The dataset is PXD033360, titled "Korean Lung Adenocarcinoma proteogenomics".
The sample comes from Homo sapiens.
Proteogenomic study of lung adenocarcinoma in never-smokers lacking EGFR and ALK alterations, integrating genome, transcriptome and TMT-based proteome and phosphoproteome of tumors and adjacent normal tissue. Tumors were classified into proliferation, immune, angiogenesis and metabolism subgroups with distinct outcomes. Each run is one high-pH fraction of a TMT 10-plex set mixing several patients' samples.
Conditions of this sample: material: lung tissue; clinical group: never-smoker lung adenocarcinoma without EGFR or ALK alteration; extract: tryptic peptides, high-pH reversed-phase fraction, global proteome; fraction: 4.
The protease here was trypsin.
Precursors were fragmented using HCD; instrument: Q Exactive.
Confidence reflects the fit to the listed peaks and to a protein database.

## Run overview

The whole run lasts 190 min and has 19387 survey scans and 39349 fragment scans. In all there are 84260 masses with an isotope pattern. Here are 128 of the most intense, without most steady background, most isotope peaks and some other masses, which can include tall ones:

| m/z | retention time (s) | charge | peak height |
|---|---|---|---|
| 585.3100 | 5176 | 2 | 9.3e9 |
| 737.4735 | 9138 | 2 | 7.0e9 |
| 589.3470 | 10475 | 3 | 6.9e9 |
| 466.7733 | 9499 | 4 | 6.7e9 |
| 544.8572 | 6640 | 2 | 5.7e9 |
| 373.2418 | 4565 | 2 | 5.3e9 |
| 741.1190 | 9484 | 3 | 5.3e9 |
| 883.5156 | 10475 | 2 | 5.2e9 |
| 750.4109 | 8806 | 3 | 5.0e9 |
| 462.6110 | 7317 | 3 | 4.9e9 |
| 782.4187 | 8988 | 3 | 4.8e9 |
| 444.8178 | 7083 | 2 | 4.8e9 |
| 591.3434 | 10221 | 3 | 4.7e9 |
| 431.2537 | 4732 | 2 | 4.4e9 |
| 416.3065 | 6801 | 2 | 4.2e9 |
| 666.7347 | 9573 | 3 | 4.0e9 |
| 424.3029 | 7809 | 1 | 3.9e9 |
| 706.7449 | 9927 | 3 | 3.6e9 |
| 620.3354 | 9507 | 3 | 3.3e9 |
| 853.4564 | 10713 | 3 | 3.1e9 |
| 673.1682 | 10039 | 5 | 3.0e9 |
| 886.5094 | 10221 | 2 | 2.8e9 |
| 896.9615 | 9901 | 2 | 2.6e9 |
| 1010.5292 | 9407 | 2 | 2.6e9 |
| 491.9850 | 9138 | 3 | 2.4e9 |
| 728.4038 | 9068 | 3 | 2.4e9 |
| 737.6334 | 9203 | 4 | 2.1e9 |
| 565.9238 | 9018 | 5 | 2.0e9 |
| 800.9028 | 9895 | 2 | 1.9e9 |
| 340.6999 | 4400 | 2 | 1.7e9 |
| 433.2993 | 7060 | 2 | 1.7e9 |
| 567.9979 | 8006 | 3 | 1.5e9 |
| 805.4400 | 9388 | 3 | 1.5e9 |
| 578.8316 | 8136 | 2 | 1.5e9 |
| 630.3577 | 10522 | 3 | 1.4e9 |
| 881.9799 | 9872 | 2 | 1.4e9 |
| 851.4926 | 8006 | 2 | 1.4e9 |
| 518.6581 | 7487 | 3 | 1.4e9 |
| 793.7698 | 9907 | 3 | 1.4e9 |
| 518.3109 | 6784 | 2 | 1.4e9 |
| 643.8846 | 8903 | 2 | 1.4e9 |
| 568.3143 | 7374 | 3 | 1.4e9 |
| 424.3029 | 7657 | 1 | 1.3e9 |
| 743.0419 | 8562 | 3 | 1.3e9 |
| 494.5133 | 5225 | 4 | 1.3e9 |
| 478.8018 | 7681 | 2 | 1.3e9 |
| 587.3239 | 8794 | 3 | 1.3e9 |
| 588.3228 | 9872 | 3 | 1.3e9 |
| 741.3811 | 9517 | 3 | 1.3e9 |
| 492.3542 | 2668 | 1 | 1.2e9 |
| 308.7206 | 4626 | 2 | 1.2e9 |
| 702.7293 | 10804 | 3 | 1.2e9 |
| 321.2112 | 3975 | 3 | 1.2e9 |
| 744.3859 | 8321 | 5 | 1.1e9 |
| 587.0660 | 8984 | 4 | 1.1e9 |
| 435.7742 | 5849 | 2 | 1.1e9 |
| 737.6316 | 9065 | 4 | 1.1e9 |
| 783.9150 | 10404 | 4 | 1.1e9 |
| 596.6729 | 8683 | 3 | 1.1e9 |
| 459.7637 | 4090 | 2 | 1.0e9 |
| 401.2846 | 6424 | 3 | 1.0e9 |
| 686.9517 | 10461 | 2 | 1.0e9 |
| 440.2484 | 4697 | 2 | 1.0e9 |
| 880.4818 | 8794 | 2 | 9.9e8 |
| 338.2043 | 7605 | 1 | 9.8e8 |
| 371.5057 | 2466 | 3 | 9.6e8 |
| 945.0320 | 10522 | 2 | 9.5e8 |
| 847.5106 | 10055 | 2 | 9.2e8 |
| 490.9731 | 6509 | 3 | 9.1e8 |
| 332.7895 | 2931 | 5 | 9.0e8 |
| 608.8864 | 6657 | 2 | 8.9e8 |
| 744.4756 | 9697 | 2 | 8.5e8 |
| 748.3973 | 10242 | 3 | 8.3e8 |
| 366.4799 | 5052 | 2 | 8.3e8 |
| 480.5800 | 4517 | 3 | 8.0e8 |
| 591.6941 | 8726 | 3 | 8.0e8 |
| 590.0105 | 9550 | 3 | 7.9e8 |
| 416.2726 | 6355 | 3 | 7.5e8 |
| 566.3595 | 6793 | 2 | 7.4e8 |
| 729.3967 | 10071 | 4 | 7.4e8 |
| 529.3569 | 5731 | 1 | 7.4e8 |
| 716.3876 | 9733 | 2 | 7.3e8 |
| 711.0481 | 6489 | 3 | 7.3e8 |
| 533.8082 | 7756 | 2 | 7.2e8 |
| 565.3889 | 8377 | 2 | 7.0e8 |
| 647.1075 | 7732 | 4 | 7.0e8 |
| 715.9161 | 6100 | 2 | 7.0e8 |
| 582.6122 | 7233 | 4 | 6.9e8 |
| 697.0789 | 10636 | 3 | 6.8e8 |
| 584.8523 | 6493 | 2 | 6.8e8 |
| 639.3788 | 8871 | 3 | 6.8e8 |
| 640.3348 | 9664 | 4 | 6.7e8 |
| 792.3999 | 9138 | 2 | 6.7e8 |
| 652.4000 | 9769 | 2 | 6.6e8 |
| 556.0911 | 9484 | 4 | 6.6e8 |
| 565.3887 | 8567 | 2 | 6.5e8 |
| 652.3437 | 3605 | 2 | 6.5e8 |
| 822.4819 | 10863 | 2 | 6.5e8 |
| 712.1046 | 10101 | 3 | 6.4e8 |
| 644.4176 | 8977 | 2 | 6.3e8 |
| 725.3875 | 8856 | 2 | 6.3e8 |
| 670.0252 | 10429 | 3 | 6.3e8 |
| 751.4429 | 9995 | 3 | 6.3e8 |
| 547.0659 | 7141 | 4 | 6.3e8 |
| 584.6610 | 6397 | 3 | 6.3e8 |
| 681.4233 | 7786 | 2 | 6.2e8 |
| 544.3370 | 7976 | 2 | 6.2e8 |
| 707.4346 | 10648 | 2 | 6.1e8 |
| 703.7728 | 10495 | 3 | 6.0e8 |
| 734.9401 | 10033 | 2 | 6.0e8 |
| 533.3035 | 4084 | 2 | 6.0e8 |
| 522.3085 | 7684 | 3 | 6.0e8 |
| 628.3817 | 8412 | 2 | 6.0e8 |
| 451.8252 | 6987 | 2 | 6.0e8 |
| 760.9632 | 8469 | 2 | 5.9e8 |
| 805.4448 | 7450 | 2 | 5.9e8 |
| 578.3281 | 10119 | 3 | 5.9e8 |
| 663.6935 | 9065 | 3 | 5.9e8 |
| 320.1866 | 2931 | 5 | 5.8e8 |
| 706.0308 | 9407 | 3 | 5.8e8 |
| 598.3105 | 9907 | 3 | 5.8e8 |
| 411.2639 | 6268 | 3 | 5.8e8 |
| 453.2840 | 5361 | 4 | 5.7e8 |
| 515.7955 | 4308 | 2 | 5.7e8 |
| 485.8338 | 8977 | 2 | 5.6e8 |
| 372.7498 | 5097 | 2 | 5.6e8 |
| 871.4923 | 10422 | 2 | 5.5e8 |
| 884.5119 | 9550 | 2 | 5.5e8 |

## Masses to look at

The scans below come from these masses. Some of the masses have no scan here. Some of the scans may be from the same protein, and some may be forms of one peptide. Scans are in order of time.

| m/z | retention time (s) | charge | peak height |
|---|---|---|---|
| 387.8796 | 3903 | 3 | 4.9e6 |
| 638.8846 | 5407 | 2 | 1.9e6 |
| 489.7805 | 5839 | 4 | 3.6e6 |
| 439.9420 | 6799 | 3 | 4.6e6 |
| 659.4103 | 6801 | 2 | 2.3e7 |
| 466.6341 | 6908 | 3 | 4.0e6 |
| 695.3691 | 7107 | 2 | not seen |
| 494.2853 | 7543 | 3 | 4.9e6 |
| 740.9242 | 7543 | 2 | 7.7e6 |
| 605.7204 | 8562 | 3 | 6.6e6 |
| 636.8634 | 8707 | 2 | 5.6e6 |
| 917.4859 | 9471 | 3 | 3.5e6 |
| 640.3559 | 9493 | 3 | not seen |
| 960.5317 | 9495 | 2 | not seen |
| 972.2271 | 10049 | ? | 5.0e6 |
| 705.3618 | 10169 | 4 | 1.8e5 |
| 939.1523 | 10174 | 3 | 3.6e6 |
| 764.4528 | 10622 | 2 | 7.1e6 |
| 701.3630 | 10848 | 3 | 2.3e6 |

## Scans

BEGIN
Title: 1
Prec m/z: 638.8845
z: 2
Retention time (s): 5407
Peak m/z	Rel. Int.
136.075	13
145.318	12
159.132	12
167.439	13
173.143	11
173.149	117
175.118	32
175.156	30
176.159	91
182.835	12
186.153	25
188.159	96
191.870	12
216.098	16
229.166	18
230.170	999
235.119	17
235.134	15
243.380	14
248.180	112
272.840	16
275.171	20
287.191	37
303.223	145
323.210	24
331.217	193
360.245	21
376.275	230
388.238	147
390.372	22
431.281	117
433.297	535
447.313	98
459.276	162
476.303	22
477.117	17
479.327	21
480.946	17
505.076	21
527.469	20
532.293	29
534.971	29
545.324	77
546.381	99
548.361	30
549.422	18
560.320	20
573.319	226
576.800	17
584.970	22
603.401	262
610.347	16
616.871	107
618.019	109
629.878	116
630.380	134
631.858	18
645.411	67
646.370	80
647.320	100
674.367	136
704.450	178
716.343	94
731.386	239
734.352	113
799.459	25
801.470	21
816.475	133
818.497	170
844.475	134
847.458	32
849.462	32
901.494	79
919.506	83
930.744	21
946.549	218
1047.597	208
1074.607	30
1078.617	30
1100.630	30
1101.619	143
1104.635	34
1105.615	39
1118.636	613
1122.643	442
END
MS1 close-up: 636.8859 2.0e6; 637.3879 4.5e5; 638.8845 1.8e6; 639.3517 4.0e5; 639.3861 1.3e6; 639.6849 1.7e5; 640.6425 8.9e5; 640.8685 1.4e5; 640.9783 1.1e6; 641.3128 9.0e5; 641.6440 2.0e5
Ranked matches:
1) [TMT6plex]-TGANTGIGK[TMT6plex] [99%]
From: Retinol dehydrogenase 11 (RDH11, Q8TC12) (or a close relative)
Assigned peaks: y1 = 376.275, y2 = 433.297, y3 = 546.381, y4 = 603.401, y5 = 704.450, y6 = 818.497, y8 = 946.549, b1 = 331.217, b2 = 388.238, b3 = 459.276, b4 = 573.319, b5 = 674.367, b6 = 731.386, b7 = 844.475, b8 = 901.494, y6-NH3 = 801.470, a1 = 303.223, a2 = 360.245, a3 = 431.281, a4 = 545.324, a5 = 646.370, a7 = 816.475, precursor-H2O^2 = 629.878, NT internal = 216.098, whole tag = 230.170, precursor-H2O^2 13C = 630.380

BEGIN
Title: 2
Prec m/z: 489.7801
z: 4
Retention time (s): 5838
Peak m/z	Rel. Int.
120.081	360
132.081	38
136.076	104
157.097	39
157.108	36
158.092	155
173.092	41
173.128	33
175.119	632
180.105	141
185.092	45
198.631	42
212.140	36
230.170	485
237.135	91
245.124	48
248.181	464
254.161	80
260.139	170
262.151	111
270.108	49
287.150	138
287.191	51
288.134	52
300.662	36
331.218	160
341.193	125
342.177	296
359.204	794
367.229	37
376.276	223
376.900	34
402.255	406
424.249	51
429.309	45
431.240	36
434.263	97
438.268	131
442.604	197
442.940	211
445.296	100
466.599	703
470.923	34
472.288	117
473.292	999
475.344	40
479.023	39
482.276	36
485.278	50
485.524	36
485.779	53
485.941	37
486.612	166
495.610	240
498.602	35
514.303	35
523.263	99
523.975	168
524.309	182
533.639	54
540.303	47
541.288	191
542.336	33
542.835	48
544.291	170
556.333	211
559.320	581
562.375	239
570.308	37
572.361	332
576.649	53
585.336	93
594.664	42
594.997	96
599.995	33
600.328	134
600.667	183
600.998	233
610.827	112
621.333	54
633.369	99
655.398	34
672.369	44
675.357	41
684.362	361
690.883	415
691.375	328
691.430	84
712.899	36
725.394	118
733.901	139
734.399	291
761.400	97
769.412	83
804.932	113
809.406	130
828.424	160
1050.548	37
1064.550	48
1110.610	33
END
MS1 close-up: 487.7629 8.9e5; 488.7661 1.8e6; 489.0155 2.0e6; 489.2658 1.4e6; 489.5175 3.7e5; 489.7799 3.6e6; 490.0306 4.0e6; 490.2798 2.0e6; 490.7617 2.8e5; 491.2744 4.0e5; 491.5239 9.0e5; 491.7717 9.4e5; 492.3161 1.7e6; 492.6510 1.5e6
Ranked matches:
1) [TMT6plex]-TAAVFRPRPGDSLPSR [99%]
From: Disintegrin and metalloproteinase domain-containing protein 8 (ADAM8, P78325)
Assigned peaks: y1 = 175.119, y2 = 262.151, y3 = 359.204, y3^2 = 180.105, y4 = 472.288, y5 = 559.320, y8 = 828.424, y10^2 = 541.288, b1 = 331.218, b2 = 402.255, b3 = 473.292, b4 = 572.361, b6^2 = 438.268, b8^3 = 376.900, b11^3 = 466.599, b12^3 = 495.610, b15^3 = 594.664, y1-H2O = 157.108, y1-NH3 = 158.092, y2-NH3 = 245.124, y3-H2O = 341.193, y3-NH3 = 342.177, y10-NH3 = 1064.550, y11-NH3^2 = 610.827, y12-NH3^2 = 684.362, y14-NH3^2 = 769.412, y15-NH3^2 = 804.932, b8-NH3^2 = 556.333, b10-NH3^2 = 633.369, b11-NH3^2 = 690.883, b12-H2O^2 = 733.901, b12-NH3^2 = 734.399, a3 = 445.296, precursor-H2O^4 = 485.278, precursor-NH3^4 = 485.524, PS-CO internal = 157.097, PS internal = 185.092, RP internal = 254.161, PGD internal = 270.108, PRPGD internal = 523.263, imm F = 120.081, whole tag = 230.170, precursor-NH3^4 13C = 485.779

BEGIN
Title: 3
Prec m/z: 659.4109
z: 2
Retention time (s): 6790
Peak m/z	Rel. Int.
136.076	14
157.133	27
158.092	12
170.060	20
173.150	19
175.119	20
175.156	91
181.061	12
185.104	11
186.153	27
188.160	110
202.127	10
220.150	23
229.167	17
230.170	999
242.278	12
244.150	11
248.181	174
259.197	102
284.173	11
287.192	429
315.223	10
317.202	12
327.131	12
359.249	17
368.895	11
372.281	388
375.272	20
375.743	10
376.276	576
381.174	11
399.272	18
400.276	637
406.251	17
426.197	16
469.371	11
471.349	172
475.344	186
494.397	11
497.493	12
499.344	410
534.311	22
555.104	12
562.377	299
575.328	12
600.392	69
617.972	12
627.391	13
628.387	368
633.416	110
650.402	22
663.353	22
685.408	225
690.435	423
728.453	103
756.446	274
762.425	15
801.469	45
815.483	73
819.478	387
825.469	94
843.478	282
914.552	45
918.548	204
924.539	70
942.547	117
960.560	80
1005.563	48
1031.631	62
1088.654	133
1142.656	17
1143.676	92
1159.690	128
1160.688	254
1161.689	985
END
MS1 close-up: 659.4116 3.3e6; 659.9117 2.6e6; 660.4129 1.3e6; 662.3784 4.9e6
Ranked matches:
1) [TMT6plex]-GLVEGASVK[TMT6plex] [99%]
From: Nestin (NES, P48681)
Assigned peaks: y1 = 376.276, y2 = 475.344, y3 = 562.377, y4 = 633.416, y5 = 690.435, y6 = 819.478, y7 = 918.548, y8 = 1031.631, b1 = 287.192, b2 = 400.276, b3 = 499.344, b4 = 628.387, b5 = 685.408, b6 = 756.446, b7 = 843.478, b8 = 942.547, y1-NH3 = 359.249, y6-H2O = 801.469, b7-H2O = 825.469, b8-H2O = 924.539, a1 = 259.197, a2 = 372.281, a3 = 471.349, a4 = 600.392, a6 = 728.453, a7 = 815.483, a8 = 914.552, precursor-H2O^2 = 650.402, whole tag = 230.170

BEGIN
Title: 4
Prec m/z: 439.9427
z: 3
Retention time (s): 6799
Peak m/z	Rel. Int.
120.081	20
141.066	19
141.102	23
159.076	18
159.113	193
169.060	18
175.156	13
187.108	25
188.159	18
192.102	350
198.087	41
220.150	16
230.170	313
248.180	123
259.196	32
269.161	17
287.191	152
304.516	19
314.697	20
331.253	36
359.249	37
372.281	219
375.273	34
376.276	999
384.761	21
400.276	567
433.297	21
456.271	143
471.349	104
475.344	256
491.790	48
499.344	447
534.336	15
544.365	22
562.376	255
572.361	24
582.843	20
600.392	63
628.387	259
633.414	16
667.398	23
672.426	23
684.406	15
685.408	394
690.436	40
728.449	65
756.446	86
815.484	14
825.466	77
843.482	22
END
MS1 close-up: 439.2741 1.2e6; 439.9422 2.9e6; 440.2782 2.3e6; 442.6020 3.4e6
Same neutral mass as scan 3, at another charge and at about the same time. Recurring here: that scan's b5, b6, b7, y1, y2, y3, y4 and y5.
Ranked matches:
1) [TMT6plex]-GLVEGASVK[TMT6plex] [99%]
From: Nestin (NES, P48681)
Assigned peaks: y1 = 376.276, y2 = 475.344, y3 = 562.376, y4 = 633.414, y5 = 690.436, b1 = 287.191, b2 = 400.276, b3 = 499.344, b4 = 628.387, b5 = 685.408, b6 = 756.446, b7 = 843.482, y1-NH3 = 359.249, y3-H2O = 544.365, y5-H2O = 672.426, b5-H2O = 667.398, b7-H2O = 825.466, a1 = 259.196, a2 = 372.281, a3 = 471.349, a4 = 600.392, a6 = 728.449, a7 = 815.484, AS-H2O internal = 141.066, AS internal = 159.076, SV-CO internal = 159.113, SV internal = 187.108, whole tag = 230.170

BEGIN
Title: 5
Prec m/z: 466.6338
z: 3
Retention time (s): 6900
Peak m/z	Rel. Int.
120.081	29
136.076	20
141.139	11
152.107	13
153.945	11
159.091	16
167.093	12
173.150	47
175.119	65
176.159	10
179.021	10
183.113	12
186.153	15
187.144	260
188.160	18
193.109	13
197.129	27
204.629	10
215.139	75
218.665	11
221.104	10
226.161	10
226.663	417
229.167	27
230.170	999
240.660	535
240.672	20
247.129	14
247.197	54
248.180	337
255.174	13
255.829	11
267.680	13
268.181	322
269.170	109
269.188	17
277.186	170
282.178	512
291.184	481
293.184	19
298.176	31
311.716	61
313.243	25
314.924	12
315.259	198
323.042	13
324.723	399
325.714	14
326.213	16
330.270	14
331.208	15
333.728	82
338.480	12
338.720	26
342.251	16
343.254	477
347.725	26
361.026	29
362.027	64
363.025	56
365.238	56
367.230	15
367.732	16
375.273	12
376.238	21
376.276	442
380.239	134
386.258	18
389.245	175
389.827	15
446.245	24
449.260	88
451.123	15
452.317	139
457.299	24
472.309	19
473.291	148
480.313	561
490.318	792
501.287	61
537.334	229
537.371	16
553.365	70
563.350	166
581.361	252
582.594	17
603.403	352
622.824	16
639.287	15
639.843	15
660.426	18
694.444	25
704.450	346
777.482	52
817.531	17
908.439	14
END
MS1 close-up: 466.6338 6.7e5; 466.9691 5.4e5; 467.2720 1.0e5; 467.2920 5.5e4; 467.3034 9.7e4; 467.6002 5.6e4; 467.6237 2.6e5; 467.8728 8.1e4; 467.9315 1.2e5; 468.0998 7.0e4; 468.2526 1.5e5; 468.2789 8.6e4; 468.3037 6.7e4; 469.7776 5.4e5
Ranked matches:
1) [TMT6plex]-LHTLTLNK[TMT6plex] [99%]
From: Leucine-rich melanocyte differentiation-associated protein (LRMDA, Q9H2I8)
Assigned peaks: y1 = 376.276, y2 = 490.318, y3 = 603.403, y4 = 704.450, y5 = 817.531, b1 = 343.254, b2 = 480.313, b2^2 = 240.660, b3 = 581.361, b3^2 = 291.184, b4 = 694.444, b4^2 = 347.725, y2-H2O = 472.309, y2-NH3 = 473.291, b3-H2O = 563.350, b3-H2O^2 = 282.178, b4-H2O^2 = 338.720, b5-H2O = 777.482, b5-H2O^2 = 389.245, a1 = 315.259, a2 = 452.317, a3 = 553.365, TL-CO internal = 187.144, TL-H2O internal = 197.129, TL internal = 215.139, whole tag = 230.170

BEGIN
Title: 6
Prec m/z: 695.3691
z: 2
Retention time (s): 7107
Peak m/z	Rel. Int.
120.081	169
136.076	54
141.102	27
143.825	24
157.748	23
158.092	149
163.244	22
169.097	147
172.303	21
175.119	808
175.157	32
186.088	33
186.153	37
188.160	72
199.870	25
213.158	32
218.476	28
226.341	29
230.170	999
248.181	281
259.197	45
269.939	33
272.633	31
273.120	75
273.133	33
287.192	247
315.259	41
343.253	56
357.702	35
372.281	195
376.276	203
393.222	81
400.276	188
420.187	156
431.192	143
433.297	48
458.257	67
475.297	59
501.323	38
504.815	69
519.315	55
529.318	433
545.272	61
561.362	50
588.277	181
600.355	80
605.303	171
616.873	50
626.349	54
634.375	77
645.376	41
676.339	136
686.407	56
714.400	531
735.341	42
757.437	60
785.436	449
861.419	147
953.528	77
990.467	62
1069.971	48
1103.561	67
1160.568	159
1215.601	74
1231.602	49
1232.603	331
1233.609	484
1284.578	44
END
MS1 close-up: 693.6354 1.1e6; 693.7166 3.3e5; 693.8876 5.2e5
Ranked matches:
1) [TMT6plex]-GLEANAPAFDR [99%]
From: Synaptojanin-2 (SYNJ2, O15056)
Assigned peaks: y1 = 175.119, y5 = 605.303, y6 = 676.339, y8 = 861.419, y9 = 990.467, b1 = 287.192, b2 = 400.276, b3 = 529.318, b4 = 600.355, b5 = 714.400, b6 = 785.436, b8 = 953.528, y1-NH3 = 158.092, y2-NH3 = 273.120, y3-NH3 = 420.187, y5-NH3 = 588.277, a1 = 259.197, a2 = 372.281, a3 = 501.323, a5 = 686.407, a6 = 757.437, AP-CO internal = 141.102, AP internal = 169.097, AN internal = 186.088, PAFD internal = 431.192, imm F = 120.081, whole tag = 230.170

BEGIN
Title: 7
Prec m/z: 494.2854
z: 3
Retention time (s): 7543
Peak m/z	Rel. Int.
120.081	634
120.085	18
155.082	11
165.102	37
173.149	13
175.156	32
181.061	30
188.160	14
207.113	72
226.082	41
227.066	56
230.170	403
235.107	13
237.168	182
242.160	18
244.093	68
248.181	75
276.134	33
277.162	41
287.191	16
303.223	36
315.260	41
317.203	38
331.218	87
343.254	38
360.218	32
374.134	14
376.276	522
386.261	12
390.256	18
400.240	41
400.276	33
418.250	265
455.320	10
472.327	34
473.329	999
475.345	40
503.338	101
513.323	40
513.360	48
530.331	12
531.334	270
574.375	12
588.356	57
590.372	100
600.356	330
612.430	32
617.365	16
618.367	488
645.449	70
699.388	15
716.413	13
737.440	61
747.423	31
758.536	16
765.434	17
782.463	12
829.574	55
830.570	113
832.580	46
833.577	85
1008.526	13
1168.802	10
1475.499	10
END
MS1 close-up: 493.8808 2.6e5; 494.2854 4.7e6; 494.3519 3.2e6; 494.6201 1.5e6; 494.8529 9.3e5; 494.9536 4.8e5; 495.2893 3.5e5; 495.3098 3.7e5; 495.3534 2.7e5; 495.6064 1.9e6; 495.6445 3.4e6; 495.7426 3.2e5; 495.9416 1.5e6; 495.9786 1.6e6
Ranked matches:
1) [TMT6plex]-TSLSFQDPK[TMT6plex] [99%]
From: Nestin (NES, P48681)
Assigned peaks: y1 = 376.276, y2 = 473.329, y2^2 = 237.168, y3 = 588.356, y4 = 716.413, b1 = 331.218, b2 = 418.250, b3 = 531.334, b4 = 618.367, b5 = 765.434, b7 = 1008.526, y2-H2O = 455.320, y4-NH3 = 699.388, b2-H2O = 400.240, b3-H2O = 513.323, b4-H2O = 600.356, b5-H2O = 747.423, a1 = 303.223, a2 = 390.256, a3 = 503.338, a4 = 590.372, a5 = 737.440, SF-CO internal = 207.113, SF internal = 235.107, QD internal = 244.093, FQ internal = 276.134, imm F = 120.081, whole tag = 230.170

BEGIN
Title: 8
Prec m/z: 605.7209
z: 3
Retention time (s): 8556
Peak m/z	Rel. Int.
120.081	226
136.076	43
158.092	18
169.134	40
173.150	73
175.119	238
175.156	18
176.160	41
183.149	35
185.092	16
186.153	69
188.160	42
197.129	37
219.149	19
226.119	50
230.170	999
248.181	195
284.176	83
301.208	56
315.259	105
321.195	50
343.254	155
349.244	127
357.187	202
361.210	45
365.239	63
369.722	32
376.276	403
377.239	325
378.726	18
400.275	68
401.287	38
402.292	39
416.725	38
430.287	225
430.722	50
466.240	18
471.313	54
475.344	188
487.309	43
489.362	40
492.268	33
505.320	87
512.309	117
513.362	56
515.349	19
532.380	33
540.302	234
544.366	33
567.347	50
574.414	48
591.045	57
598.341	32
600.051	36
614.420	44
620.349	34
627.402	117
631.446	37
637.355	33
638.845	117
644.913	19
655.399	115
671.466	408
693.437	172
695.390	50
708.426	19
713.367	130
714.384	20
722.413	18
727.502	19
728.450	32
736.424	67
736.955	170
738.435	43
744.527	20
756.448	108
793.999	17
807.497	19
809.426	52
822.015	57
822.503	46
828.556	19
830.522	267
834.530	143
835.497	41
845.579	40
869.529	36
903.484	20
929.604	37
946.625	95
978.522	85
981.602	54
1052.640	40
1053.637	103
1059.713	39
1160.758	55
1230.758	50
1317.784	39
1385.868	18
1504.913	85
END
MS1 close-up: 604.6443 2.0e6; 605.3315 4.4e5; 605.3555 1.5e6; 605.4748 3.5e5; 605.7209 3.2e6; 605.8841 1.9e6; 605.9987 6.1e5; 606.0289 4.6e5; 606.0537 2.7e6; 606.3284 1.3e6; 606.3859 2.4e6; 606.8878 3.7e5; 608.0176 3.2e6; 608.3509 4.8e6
Ranked matches:
1) [TMT6plex]-LSPQTLTTIVK[TMT6plex]R [99%]
From: Grancalcin (GCA, P28676)
Assigned peaks: y1 = 175.119, y2 = 532.380, y3 = 631.446, y4 = 744.527, y5 = 845.579, y6 = 946.625, y7 = 1059.713, y8 = 1160.758, y9^2 = 644.913, y10 = 1385.868, y10^2 = 693.437, y11^2 = 736.955, b1 = 343.254, b2 = 430.287, b4 = 655.399, b5 = 756.448, b6 = 869.529, y1-NH3 = 158.092, y2-NH3 = 515.349, y3-NH3 = 614.420, y4-NH3 = 727.502, y5-NH3 = 828.556, y6-NH3 = 929.604, b5-H2O = 738.435, a1 = 315.259, a2 = 402.292, a4 = 627.402, a5 = 728.450, precursor-NH3^3 = 600.051, TIVK[TMT6plex] internal = 671.466, whole tag = 230.170

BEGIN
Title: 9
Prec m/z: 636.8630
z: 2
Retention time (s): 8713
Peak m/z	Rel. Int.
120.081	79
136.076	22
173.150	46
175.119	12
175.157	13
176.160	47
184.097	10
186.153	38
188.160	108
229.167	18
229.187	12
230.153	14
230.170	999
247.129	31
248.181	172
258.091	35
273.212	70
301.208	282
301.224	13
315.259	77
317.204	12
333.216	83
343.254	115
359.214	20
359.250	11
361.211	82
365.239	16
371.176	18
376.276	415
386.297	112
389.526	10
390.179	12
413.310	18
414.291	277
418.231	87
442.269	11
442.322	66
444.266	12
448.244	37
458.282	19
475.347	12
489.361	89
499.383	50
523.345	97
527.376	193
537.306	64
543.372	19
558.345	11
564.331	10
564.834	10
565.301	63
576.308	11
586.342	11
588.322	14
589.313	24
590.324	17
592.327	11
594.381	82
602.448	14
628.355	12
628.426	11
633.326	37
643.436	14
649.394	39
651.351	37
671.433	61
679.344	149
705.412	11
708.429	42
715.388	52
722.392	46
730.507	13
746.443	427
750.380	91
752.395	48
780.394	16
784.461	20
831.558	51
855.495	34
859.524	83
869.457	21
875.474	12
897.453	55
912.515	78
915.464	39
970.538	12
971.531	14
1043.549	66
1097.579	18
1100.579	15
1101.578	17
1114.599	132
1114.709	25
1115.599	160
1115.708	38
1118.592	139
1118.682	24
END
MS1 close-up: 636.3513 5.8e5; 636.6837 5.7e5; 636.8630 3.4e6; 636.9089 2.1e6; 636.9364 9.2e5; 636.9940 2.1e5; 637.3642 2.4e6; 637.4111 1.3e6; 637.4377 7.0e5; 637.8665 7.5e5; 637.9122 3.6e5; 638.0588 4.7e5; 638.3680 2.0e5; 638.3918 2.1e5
Ranked matches:
1) [TMT6plex]-MGFNAFK[TMT6plex] [99%]
From: Grancalcin (GCA, P28676)
Assigned peaks: y1 = 376.276, y2 = 523.345, y3 = 594.381, y4 = 708.429, y5 = 855.495, y6 = 912.515, b1 = 361.211, b2 = 418.231, b3 = 565.301, b4 = 679.344, b5 = 750.380, b6 = 897.453, y1-NH3 = 359.250, y6-NH3^2 = 448.244, a1 = 333.216, a3 = 537.306, a4 = 651.351, a6 = 869.457, precursor-NH3^2 = 628.355, GFNA internal = 390.179, imm F = 120.081, whole tag = 230.170

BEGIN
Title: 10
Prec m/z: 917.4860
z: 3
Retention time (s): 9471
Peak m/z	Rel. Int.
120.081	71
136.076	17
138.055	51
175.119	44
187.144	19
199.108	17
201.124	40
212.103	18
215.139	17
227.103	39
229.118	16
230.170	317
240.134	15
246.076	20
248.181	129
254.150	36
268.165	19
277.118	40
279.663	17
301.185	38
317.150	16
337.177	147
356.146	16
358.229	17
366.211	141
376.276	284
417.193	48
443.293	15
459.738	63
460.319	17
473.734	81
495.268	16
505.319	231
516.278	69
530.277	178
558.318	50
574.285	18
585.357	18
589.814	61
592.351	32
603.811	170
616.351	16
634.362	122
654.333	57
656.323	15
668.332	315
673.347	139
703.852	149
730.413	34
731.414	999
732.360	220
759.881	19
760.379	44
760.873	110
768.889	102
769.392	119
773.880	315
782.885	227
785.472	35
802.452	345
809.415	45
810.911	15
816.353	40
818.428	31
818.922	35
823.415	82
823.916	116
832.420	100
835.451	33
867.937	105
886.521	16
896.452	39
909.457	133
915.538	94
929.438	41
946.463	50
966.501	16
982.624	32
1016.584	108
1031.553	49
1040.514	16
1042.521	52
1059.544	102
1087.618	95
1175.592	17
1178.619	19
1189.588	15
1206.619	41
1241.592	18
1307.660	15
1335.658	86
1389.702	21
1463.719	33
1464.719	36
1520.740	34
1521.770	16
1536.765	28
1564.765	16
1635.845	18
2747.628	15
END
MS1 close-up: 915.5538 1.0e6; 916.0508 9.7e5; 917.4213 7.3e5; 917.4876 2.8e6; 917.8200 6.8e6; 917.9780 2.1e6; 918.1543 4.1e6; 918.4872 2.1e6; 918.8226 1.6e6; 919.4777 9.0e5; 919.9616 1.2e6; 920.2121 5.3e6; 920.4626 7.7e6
Ranked matches:
1) [TMT6plex]-GRDDC[Carbamidomethyl]LLFEAGTVATLAPEEK[TMT6plex] [99%]
From: Synaptojanin-2 (SYNJ2, O15056)
Assigned peaks: y1 = 376.276, y2 = 505.319, y3 = 634.362, y4 = 731.414, y4^2 = 366.211, y5 = 802.452, y6 = 915.538, y7 = 1016.584, y8 = 1087.618, b2 = 443.293, b3 = 558.318, b3^2 = 279.663, b4 = 673.347, b4^2 = 337.177, b5^2 = 417.193, b6 = 946.463, b6^2 = 473.734, b7 = 1059.544, b7^2 = 530.277, b8 = 1206.619, b8^2 = 603.811, b9 = 1335.658, b9^2 = 668.332, b10^2 = 703.852, b11 = 1463.719, b11^2 = 732.360, b12 = 1564.765, b12^2 = 782.885, b13^2 = 832.420, b14^2 = 867.937, y3-H2O = 616.351, b4-NH3 = 656.323, b5-NH3 = 816.353, b6-NH3 = 929.438, b7-NH3 = 1042.521, b8-NH3 = 1189.588, b12-H2O^2 = 773.880, b13-H2O^2 = 823.415, b15-H2O^2 = 909.457, a7 = 1031.553, a8 = 1178.619, a9 = 1307.660, a12 = 1536.765, TL-CO internal = 187.144, PE-CO internal = 199.108, TV internal = 201.124, TL internal = 215.139, PE internal = 227.103, FE internal = 277.118, PEE internal = 356.146, imm F = 120.081, whole tag = 230.170, b13-H2O^2 13C = 823.916, b11 13C = 1464.719

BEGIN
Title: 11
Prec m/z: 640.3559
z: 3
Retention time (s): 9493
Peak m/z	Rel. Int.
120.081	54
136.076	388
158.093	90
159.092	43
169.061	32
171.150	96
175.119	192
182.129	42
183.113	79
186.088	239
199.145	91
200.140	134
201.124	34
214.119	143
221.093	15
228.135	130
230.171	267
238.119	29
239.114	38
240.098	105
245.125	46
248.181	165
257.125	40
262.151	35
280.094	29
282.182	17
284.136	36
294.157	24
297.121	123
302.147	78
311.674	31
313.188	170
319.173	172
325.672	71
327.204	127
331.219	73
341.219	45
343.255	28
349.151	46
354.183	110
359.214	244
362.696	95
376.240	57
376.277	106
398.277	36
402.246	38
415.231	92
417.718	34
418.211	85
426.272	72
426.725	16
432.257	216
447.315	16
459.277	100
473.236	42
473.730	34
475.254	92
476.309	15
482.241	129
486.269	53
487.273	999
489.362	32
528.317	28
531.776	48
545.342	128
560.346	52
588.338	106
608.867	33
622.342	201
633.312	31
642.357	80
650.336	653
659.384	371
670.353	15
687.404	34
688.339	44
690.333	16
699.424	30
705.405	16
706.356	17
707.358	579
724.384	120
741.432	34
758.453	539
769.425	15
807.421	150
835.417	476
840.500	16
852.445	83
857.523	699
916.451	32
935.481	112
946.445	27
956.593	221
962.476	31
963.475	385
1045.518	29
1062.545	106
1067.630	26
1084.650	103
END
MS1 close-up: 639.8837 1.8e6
Ranked matches:
1) [TMT6plex]-EQYGQQVVVNLLGSR [99%]
From: Synaptojanin-2 (SYNJ2, O15056)
Assigned peaks: y1 = 175.119, y2 = 262.151, y3 = 319.173, y4 = 432.257, y5 = 545.342, y6 = 659.384, y7 = 758.453, y8 = 857.523, y9 = 956.593, y10 = 1084.650, b1 = 359.214, b2 = 487.273, b3 = 650.336, b4 = 707.358, b5 = 835.417, b6 = 963.475, b7 = 1062.545, y1-NH3 = 158.093, y2-NH3 = 245.125, y3-NH3 = 302.147, y4-NH3 = 415.231, y5-NH3 = 528.317, y6-NH3 = 642.357, y7-NH3 = 741.432, y8-NH3 = 840.500, y10-NH3 = 1067.630, b3-NH3 = 633.312, b4-NH3 = 690.333, b6-NH3 = 946.445, b7-NH3 = 1045.518, a1 = 331.219, a2 = 459.277, a3 = 622.342, a5 = 807.421, a6 = 935.481, VV-CO internal = 171.150, GQ internal = 186.088, VV internal = 199.145, QV-CO internal = 200.140, VN internal = 214.119, YG internal = 221.093, QV internal = 228.135, QQ internal = 257.125, VVN internal = 313.188, QVV internal = 327.204, NLL internal = 341.219, QYG internal = 349.151, QVVV internal = 426.272, imm Y = 136.076, whole tag = 230.171

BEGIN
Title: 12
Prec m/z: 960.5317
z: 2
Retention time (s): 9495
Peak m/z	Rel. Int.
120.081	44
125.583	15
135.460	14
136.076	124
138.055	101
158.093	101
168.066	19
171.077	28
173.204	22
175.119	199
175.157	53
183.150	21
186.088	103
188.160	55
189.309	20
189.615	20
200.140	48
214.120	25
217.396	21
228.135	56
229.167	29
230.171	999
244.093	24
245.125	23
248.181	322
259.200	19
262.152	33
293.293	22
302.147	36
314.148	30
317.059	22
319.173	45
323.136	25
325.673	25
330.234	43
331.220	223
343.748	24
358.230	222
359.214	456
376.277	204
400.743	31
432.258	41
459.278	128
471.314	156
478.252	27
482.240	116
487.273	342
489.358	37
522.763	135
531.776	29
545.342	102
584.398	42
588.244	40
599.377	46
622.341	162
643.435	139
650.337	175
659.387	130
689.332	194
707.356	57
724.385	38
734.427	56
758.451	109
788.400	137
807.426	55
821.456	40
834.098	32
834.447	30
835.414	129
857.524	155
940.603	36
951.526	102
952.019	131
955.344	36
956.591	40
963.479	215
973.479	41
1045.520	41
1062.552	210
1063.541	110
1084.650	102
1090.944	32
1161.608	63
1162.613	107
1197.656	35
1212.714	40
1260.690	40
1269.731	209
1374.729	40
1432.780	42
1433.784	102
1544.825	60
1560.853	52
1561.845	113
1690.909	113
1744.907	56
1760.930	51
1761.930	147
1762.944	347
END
Ranked matches:
1) [TMT6plex]-EQYGQQVVVNLLGSR picked at isotope +1 [99%]
From: Synaptojanin-2 (SYNJ2, O15056)
Assigned peaks: y1 = 175.119, y2 = 262.152, y3 = 319.173, y4 = 432.258, y5 = 545.342, y6 = 659.387, y7 = 758.451, y8 = 857.524, y9 = 956.591, y10 = 1084.650, y11 = 1212.714, y12 = 1269.731, y13 = 1432.780, y14 = 1560.853, b1 = 359.214, b2 = 487.273, b3 = 650.337, b4 = 707.356, b5 = 835.414, b6 = 963.479, b7 = 1062.552, b8 = 1161.608, b9 = 1260.690, b10 = 1374.729, y1-NH3 = 158.093, y2-NH3 = 245.125, y3-NH3 = 302.147, b7-NH3 = 1045.520, a1 = 331.220, a2 = 459.278, a3 = 622.341, a5 = 807.426, precursor-NH3^2 = 951.526, GQ internal = 186.088, QV-CO internal = 200.140, VN internal = 214.120, QV internal = 228.135, GQQ internal = 314.148, imm Y = 136.076, whole tag = 230.171, b8 13C = 1162.613, y13 13C = 1433.784, y14 13C = 1561.845

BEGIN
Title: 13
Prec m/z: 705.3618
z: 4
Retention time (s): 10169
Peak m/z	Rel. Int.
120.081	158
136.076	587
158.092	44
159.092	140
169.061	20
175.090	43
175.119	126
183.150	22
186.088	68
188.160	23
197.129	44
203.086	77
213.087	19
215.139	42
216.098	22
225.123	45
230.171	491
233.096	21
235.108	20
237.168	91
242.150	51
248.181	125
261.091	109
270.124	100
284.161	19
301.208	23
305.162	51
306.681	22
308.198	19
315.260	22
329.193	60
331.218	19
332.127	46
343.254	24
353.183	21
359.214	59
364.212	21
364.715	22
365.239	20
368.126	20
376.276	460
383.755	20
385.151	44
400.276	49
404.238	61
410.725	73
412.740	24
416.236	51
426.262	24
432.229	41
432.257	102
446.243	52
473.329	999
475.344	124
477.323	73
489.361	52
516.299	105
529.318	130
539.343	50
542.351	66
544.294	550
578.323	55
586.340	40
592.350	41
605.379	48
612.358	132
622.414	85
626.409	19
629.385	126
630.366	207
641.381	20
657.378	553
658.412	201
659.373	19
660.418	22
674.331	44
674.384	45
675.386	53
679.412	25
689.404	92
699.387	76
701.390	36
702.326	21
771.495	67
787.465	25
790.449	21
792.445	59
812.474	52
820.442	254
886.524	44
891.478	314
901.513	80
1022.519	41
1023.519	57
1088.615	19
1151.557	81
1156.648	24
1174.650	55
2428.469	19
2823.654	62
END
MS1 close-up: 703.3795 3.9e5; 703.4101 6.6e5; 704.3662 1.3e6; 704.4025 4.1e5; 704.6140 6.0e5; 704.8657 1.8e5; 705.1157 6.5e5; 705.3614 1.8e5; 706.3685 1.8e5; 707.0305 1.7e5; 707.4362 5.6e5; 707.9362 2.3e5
Ranked matches:
1) [TMT6plex]-EGQLYAMELQGFWM[Oxidation]DIGQPK[TMT6plex] picked at isotope +3 [90%]
2) [TMT6plex]-EGQLYAMELQGFW[Oxidation]MDIGQPK[TMT6plex] picked at isotope +3 [5%]
Too few site-determining ions to place the modification firmly.
From: Mannose-1-phosphate guanylyltransferase catalytic subunit beta (GMPPB, Q9Y5P6)
Assigned peaks (top candidate): y1 = 376.276, y2 = 473.329, y2^2 = 237.168, y4 = 658.412, y5 = 771.495, y6 = 886.524, b1 = 359.214, b2 = 416.236, b3 = 544.294, b4 = 657.378, b5 = 820.442, b6 = 891.478, b7 = 1022.519, b8 = 1151.557, y4-NH3 = 641.381, a1 = 331.218, a3 = 516.299, a4 = 629.385, a5 = 792.445, GQ-CO internal = 158.092, AM-CO internal = 175.090, GQ internal = 186.088, AM internal = 203.086, ME-CO internal = 233.096, YA internal = 235.108, QL internal = 242.150, ME internal = 261.091, AME internal = 332.127, LQGF internal = 446.243, imm F = 120.081, imm Y = 136.076, imm W = 159.092, whole tag = 230.171, b7 13C = 1023.519

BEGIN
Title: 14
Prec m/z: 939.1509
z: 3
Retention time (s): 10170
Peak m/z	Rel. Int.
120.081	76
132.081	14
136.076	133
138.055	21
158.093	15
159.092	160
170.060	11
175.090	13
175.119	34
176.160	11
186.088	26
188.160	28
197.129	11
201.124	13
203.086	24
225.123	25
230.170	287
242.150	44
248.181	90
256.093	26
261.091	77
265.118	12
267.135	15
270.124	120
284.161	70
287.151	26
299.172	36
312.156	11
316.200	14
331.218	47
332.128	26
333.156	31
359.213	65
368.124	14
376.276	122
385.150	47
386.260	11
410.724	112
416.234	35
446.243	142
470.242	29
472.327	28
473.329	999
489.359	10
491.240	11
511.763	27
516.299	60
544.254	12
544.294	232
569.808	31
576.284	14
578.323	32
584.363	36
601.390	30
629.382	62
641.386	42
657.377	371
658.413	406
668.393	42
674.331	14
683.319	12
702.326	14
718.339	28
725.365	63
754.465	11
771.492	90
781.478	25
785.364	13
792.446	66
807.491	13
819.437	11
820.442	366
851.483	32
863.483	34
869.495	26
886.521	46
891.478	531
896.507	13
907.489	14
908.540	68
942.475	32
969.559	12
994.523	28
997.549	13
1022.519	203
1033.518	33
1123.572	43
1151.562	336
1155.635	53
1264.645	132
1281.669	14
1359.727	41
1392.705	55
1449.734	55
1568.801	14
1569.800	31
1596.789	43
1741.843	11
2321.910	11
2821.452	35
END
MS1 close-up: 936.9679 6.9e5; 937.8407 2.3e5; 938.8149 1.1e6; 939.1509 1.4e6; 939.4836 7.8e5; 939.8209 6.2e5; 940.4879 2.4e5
Ranked matches:
1) [TMT6plex]-EGQLYAMELQGFWM[Oxidation]DIGQPK[TMT6plex] [90%]
From: Mannose-1-phosphate guanylyltransferase catalytic subunit beta (GMPPB, Q9Y5P6)
Assigned peaks: y1 = 376.276, y2 = 473.329, y3 = 601.390, y4 = 658.413, y5 = 771.492, y6 = 886.521, b1 = 359.213, b2 = 416.234, b3 = 544.294, b4 = 657.377, b5 = 820.442, b6 = 891.478, b7 = 1022.519, b8 = 1151.562, b9 = 1264.645, b10 = 1392.705, b11 = 1449.734, b12 = 1596.789, y3-NH3 = 584.363, y4-NH3 = 641.386, y5-NH3 = 754.465, y6-NH3 = 869.495, y7-CH4SO = 969.559, y8-CH4SO = 1155.635, y10-CH4SO = 1359.727, a1 = 331.218, a3 = 516.299, a4 = 629.382, a5 = 792.446, a6 = 863.483, a7 = 994.523, a8 = 1123.572, a12 = 1568.801, GQ-CO internal = 158.093, AM-CO internal = 175.090, GQ internal = 186.088, AM internal = 203.086, QL internal = 242.150, ME internal = 261.091, GQL internal = 299.172, AME internal = 332.128, QGF internal = 333.156, LQGF internal = 446.243, imm F = 120.081, imm Y = 136.076, imm W = 159.092, whole tag = 230.170

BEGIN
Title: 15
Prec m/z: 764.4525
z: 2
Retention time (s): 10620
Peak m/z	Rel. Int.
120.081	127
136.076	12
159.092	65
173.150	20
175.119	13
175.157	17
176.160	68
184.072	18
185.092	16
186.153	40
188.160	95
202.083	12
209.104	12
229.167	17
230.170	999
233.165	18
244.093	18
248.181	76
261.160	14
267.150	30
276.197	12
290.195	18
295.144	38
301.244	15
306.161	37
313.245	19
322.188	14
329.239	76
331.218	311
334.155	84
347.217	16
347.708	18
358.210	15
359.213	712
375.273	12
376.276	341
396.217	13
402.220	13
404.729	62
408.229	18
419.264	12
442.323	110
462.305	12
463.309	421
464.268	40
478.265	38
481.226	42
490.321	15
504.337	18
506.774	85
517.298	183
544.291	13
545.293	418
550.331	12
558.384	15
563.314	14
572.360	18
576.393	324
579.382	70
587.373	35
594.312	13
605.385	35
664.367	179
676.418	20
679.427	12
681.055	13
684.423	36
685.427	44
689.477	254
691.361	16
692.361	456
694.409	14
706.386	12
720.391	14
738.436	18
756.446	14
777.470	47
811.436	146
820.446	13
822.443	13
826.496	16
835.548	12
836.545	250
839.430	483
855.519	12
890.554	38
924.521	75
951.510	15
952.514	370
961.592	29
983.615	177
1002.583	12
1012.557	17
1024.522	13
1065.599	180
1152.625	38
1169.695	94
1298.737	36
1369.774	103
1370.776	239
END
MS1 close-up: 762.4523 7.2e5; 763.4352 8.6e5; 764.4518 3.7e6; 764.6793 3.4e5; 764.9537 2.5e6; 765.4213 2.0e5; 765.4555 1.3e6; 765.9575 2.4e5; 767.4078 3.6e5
Ranked matches:
1) [TMT6plex]-EWFFLLSK[TMT6plex] [85%]
2) [TMT6plex]-EWFFLISK[TMT6plex] [10%]
I/L variants: identical fragment masses.
From: E3 ubiquitin-protein ligase NEDD4-like (NEDD4L, Q96PU5) (or a close relative)
Assigned peaks (top candidate): y1 = 376.276, y2 = 463.309, y3 = 576.393, y4 = 689.477, y5 = 836.545, y6 = 983.615, y7 = 1169.695, b1 = 359.213, b2 = 545.293, b3 = 692.361, b4 = 839.430, b5 = 952.514, b6 = 1065.599, b7 = 1152.625, y3-H2O = 558.384, a1 = 331.218, a2 = 517.298, a3 = 664.367, a4 = 811.436, a5 = 924.521, FL-CO internal = 233.165, FL internal = 261.160, FF-CO internal = 267.150, FF internal = 295.144, WF-CO internal = 306.161, WF internal = 334.155, FFL internal = 408.229, WFF internal = 481.226, WFFL internal = 594.312, imm F = 120.081, imm W = 159.092, whole tag = 230.170

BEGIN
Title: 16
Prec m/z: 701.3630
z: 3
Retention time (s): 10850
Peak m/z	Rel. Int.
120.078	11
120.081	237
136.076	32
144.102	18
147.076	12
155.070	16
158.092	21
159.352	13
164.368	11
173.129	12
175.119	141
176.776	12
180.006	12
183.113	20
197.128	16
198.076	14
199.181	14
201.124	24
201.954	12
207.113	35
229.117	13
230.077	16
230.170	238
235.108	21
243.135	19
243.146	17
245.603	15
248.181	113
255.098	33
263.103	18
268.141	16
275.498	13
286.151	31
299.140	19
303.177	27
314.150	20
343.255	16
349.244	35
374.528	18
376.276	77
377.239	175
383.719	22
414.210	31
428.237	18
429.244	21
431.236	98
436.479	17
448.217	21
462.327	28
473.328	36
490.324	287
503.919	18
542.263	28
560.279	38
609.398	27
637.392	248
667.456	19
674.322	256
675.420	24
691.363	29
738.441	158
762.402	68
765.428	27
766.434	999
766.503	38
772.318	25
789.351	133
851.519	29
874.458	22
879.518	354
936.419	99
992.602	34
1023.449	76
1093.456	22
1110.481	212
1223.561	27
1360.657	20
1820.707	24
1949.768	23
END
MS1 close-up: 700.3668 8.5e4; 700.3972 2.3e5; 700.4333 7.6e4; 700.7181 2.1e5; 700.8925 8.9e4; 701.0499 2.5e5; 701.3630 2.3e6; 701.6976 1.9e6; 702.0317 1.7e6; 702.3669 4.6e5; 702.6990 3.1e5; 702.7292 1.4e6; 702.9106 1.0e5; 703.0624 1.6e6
Ranked matches:
1) [TMT6plex]-FLFEILSSFDNEQQR [99%]
From: E3 ubiquitin-protein ligase TRIP12 (TRIP12, Q14669)
Assigned peaks: y1 = 175.119, y2 = 303.177, y3 = 431.236, y4 = 560.279, y5 = 674.322, y6 = 789.351, y7 = 936.419, y8 = 1023.449, y9 = 1110.481, y10 = 1223.561, b1 = 377.239, b2 = 490.324, b3 = 637.392, b4 = 766.434, b5 = 879.518, b6 = 992.602, y1-NH3 = 158.092, y2-NH3 = 286.151, y3-NH3 = 414.210, y4-H2O = 542.263, y6-NH3 = 772.318, y9-NH3 = 1093.456, a1 = 349.244, a2 = 462.327, a3 = 609.398, a4 = 738.441, a5 = 851.519, LS-CO internal = 173.129, LS-H2O internal = 183.113, LS internal = 201.124, SF-CO internal = 207.113, DN internal = 230.077, SF internal = 235.108, EI internal = 243.135, FD internal = 263.103, imm F = 120.081, whole tag = 230.170

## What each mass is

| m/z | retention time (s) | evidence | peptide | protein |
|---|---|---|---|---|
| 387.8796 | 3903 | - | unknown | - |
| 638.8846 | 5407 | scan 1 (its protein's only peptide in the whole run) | [TMT6plex]-TGANTGIGK[TMT6plex] | RDH11 (or a close relative) (rests on one peptide) |
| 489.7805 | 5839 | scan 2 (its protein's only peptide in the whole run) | [TMT6plex]-TAAVFRPRPGDSLPSR | ADAM8 (rests on one peptide) |
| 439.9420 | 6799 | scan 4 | [TMT6plex]-GLVEGASVK[TMT6plex] | NES |
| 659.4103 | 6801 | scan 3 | [TMT6plex]-GLVEGASVK[TMT6plex] | NES |
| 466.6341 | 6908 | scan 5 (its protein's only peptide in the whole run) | [TMT6plex]-LHTLTLNK[TMT6plex] | LRMDA (rests on one peptide) |
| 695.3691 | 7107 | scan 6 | [TMT6plex]-GLEANAPAFDR | SYNJ2 |
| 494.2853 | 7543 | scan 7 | [TMT6plex]-TSLSFQDPK[TMT6plex] | NES |
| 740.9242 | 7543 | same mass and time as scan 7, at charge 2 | [TMT6plex]-TSLSFQDPK[TMT6plex] | NES |
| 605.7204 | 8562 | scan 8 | [TMT6plex]-LSPQTLTTIVK[TMT6plex]R | GCA |
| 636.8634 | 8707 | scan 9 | [TMT6plex]-MGFNAFK[TMT6plex] | GCA |
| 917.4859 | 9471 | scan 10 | [TMT6plex]-GRDDC[Carbamidomethyl]LLFEAGTVATLAPEEK[TMT6plex] | SYNJ2 |
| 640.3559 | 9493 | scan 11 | [TMT6plex]-EQYGQQVVVNLLGSR | SYNJ2 |
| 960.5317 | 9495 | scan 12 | [TMT6plex]-EQYGQQVVVNLLGSR picked at isotope +1 | SYNJ2 |
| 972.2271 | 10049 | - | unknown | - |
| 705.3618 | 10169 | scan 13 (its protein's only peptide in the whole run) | [TMT6plex]-EGQLYAMELQGFWM[Oxidation]DIGQPK[TMT6plex] picked at isotope +3 (site uncertain) | GMPPB (rests on one peptide) |
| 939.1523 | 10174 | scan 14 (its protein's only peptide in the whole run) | [TMT6plex]-EGQLYAMELQGFWM[Oxidation]DIGQPK[TMT6plex] | GMPPB (rests on one peptide) |
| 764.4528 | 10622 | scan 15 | [TMT6plex]-EWFFLLSK[TMT6plex] | NEDD4L (or a close relative) |
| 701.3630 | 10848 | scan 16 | [TMT6plex]-FLFEILSSFDNEQQR | TRIP12 |

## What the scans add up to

- Scans 3, 4 and 7: 2 peptides of Nestin (NES, P48681). These scans cover residues 322-330 and 1024-1032 of its 1621 residues.
- Scans 6, 10, 11 and 12: 3 peptides of Synaptojanin-2 (SYNJ2, O15056). These scans cover residues 27-47, 276-286 and 293-307 of its 1496 residues.
- Scans 8 and 9: 2 peptides of Grancalcin (GCA, P28676). These scans cover residues 109-115 and 155-166 of its 217 residues.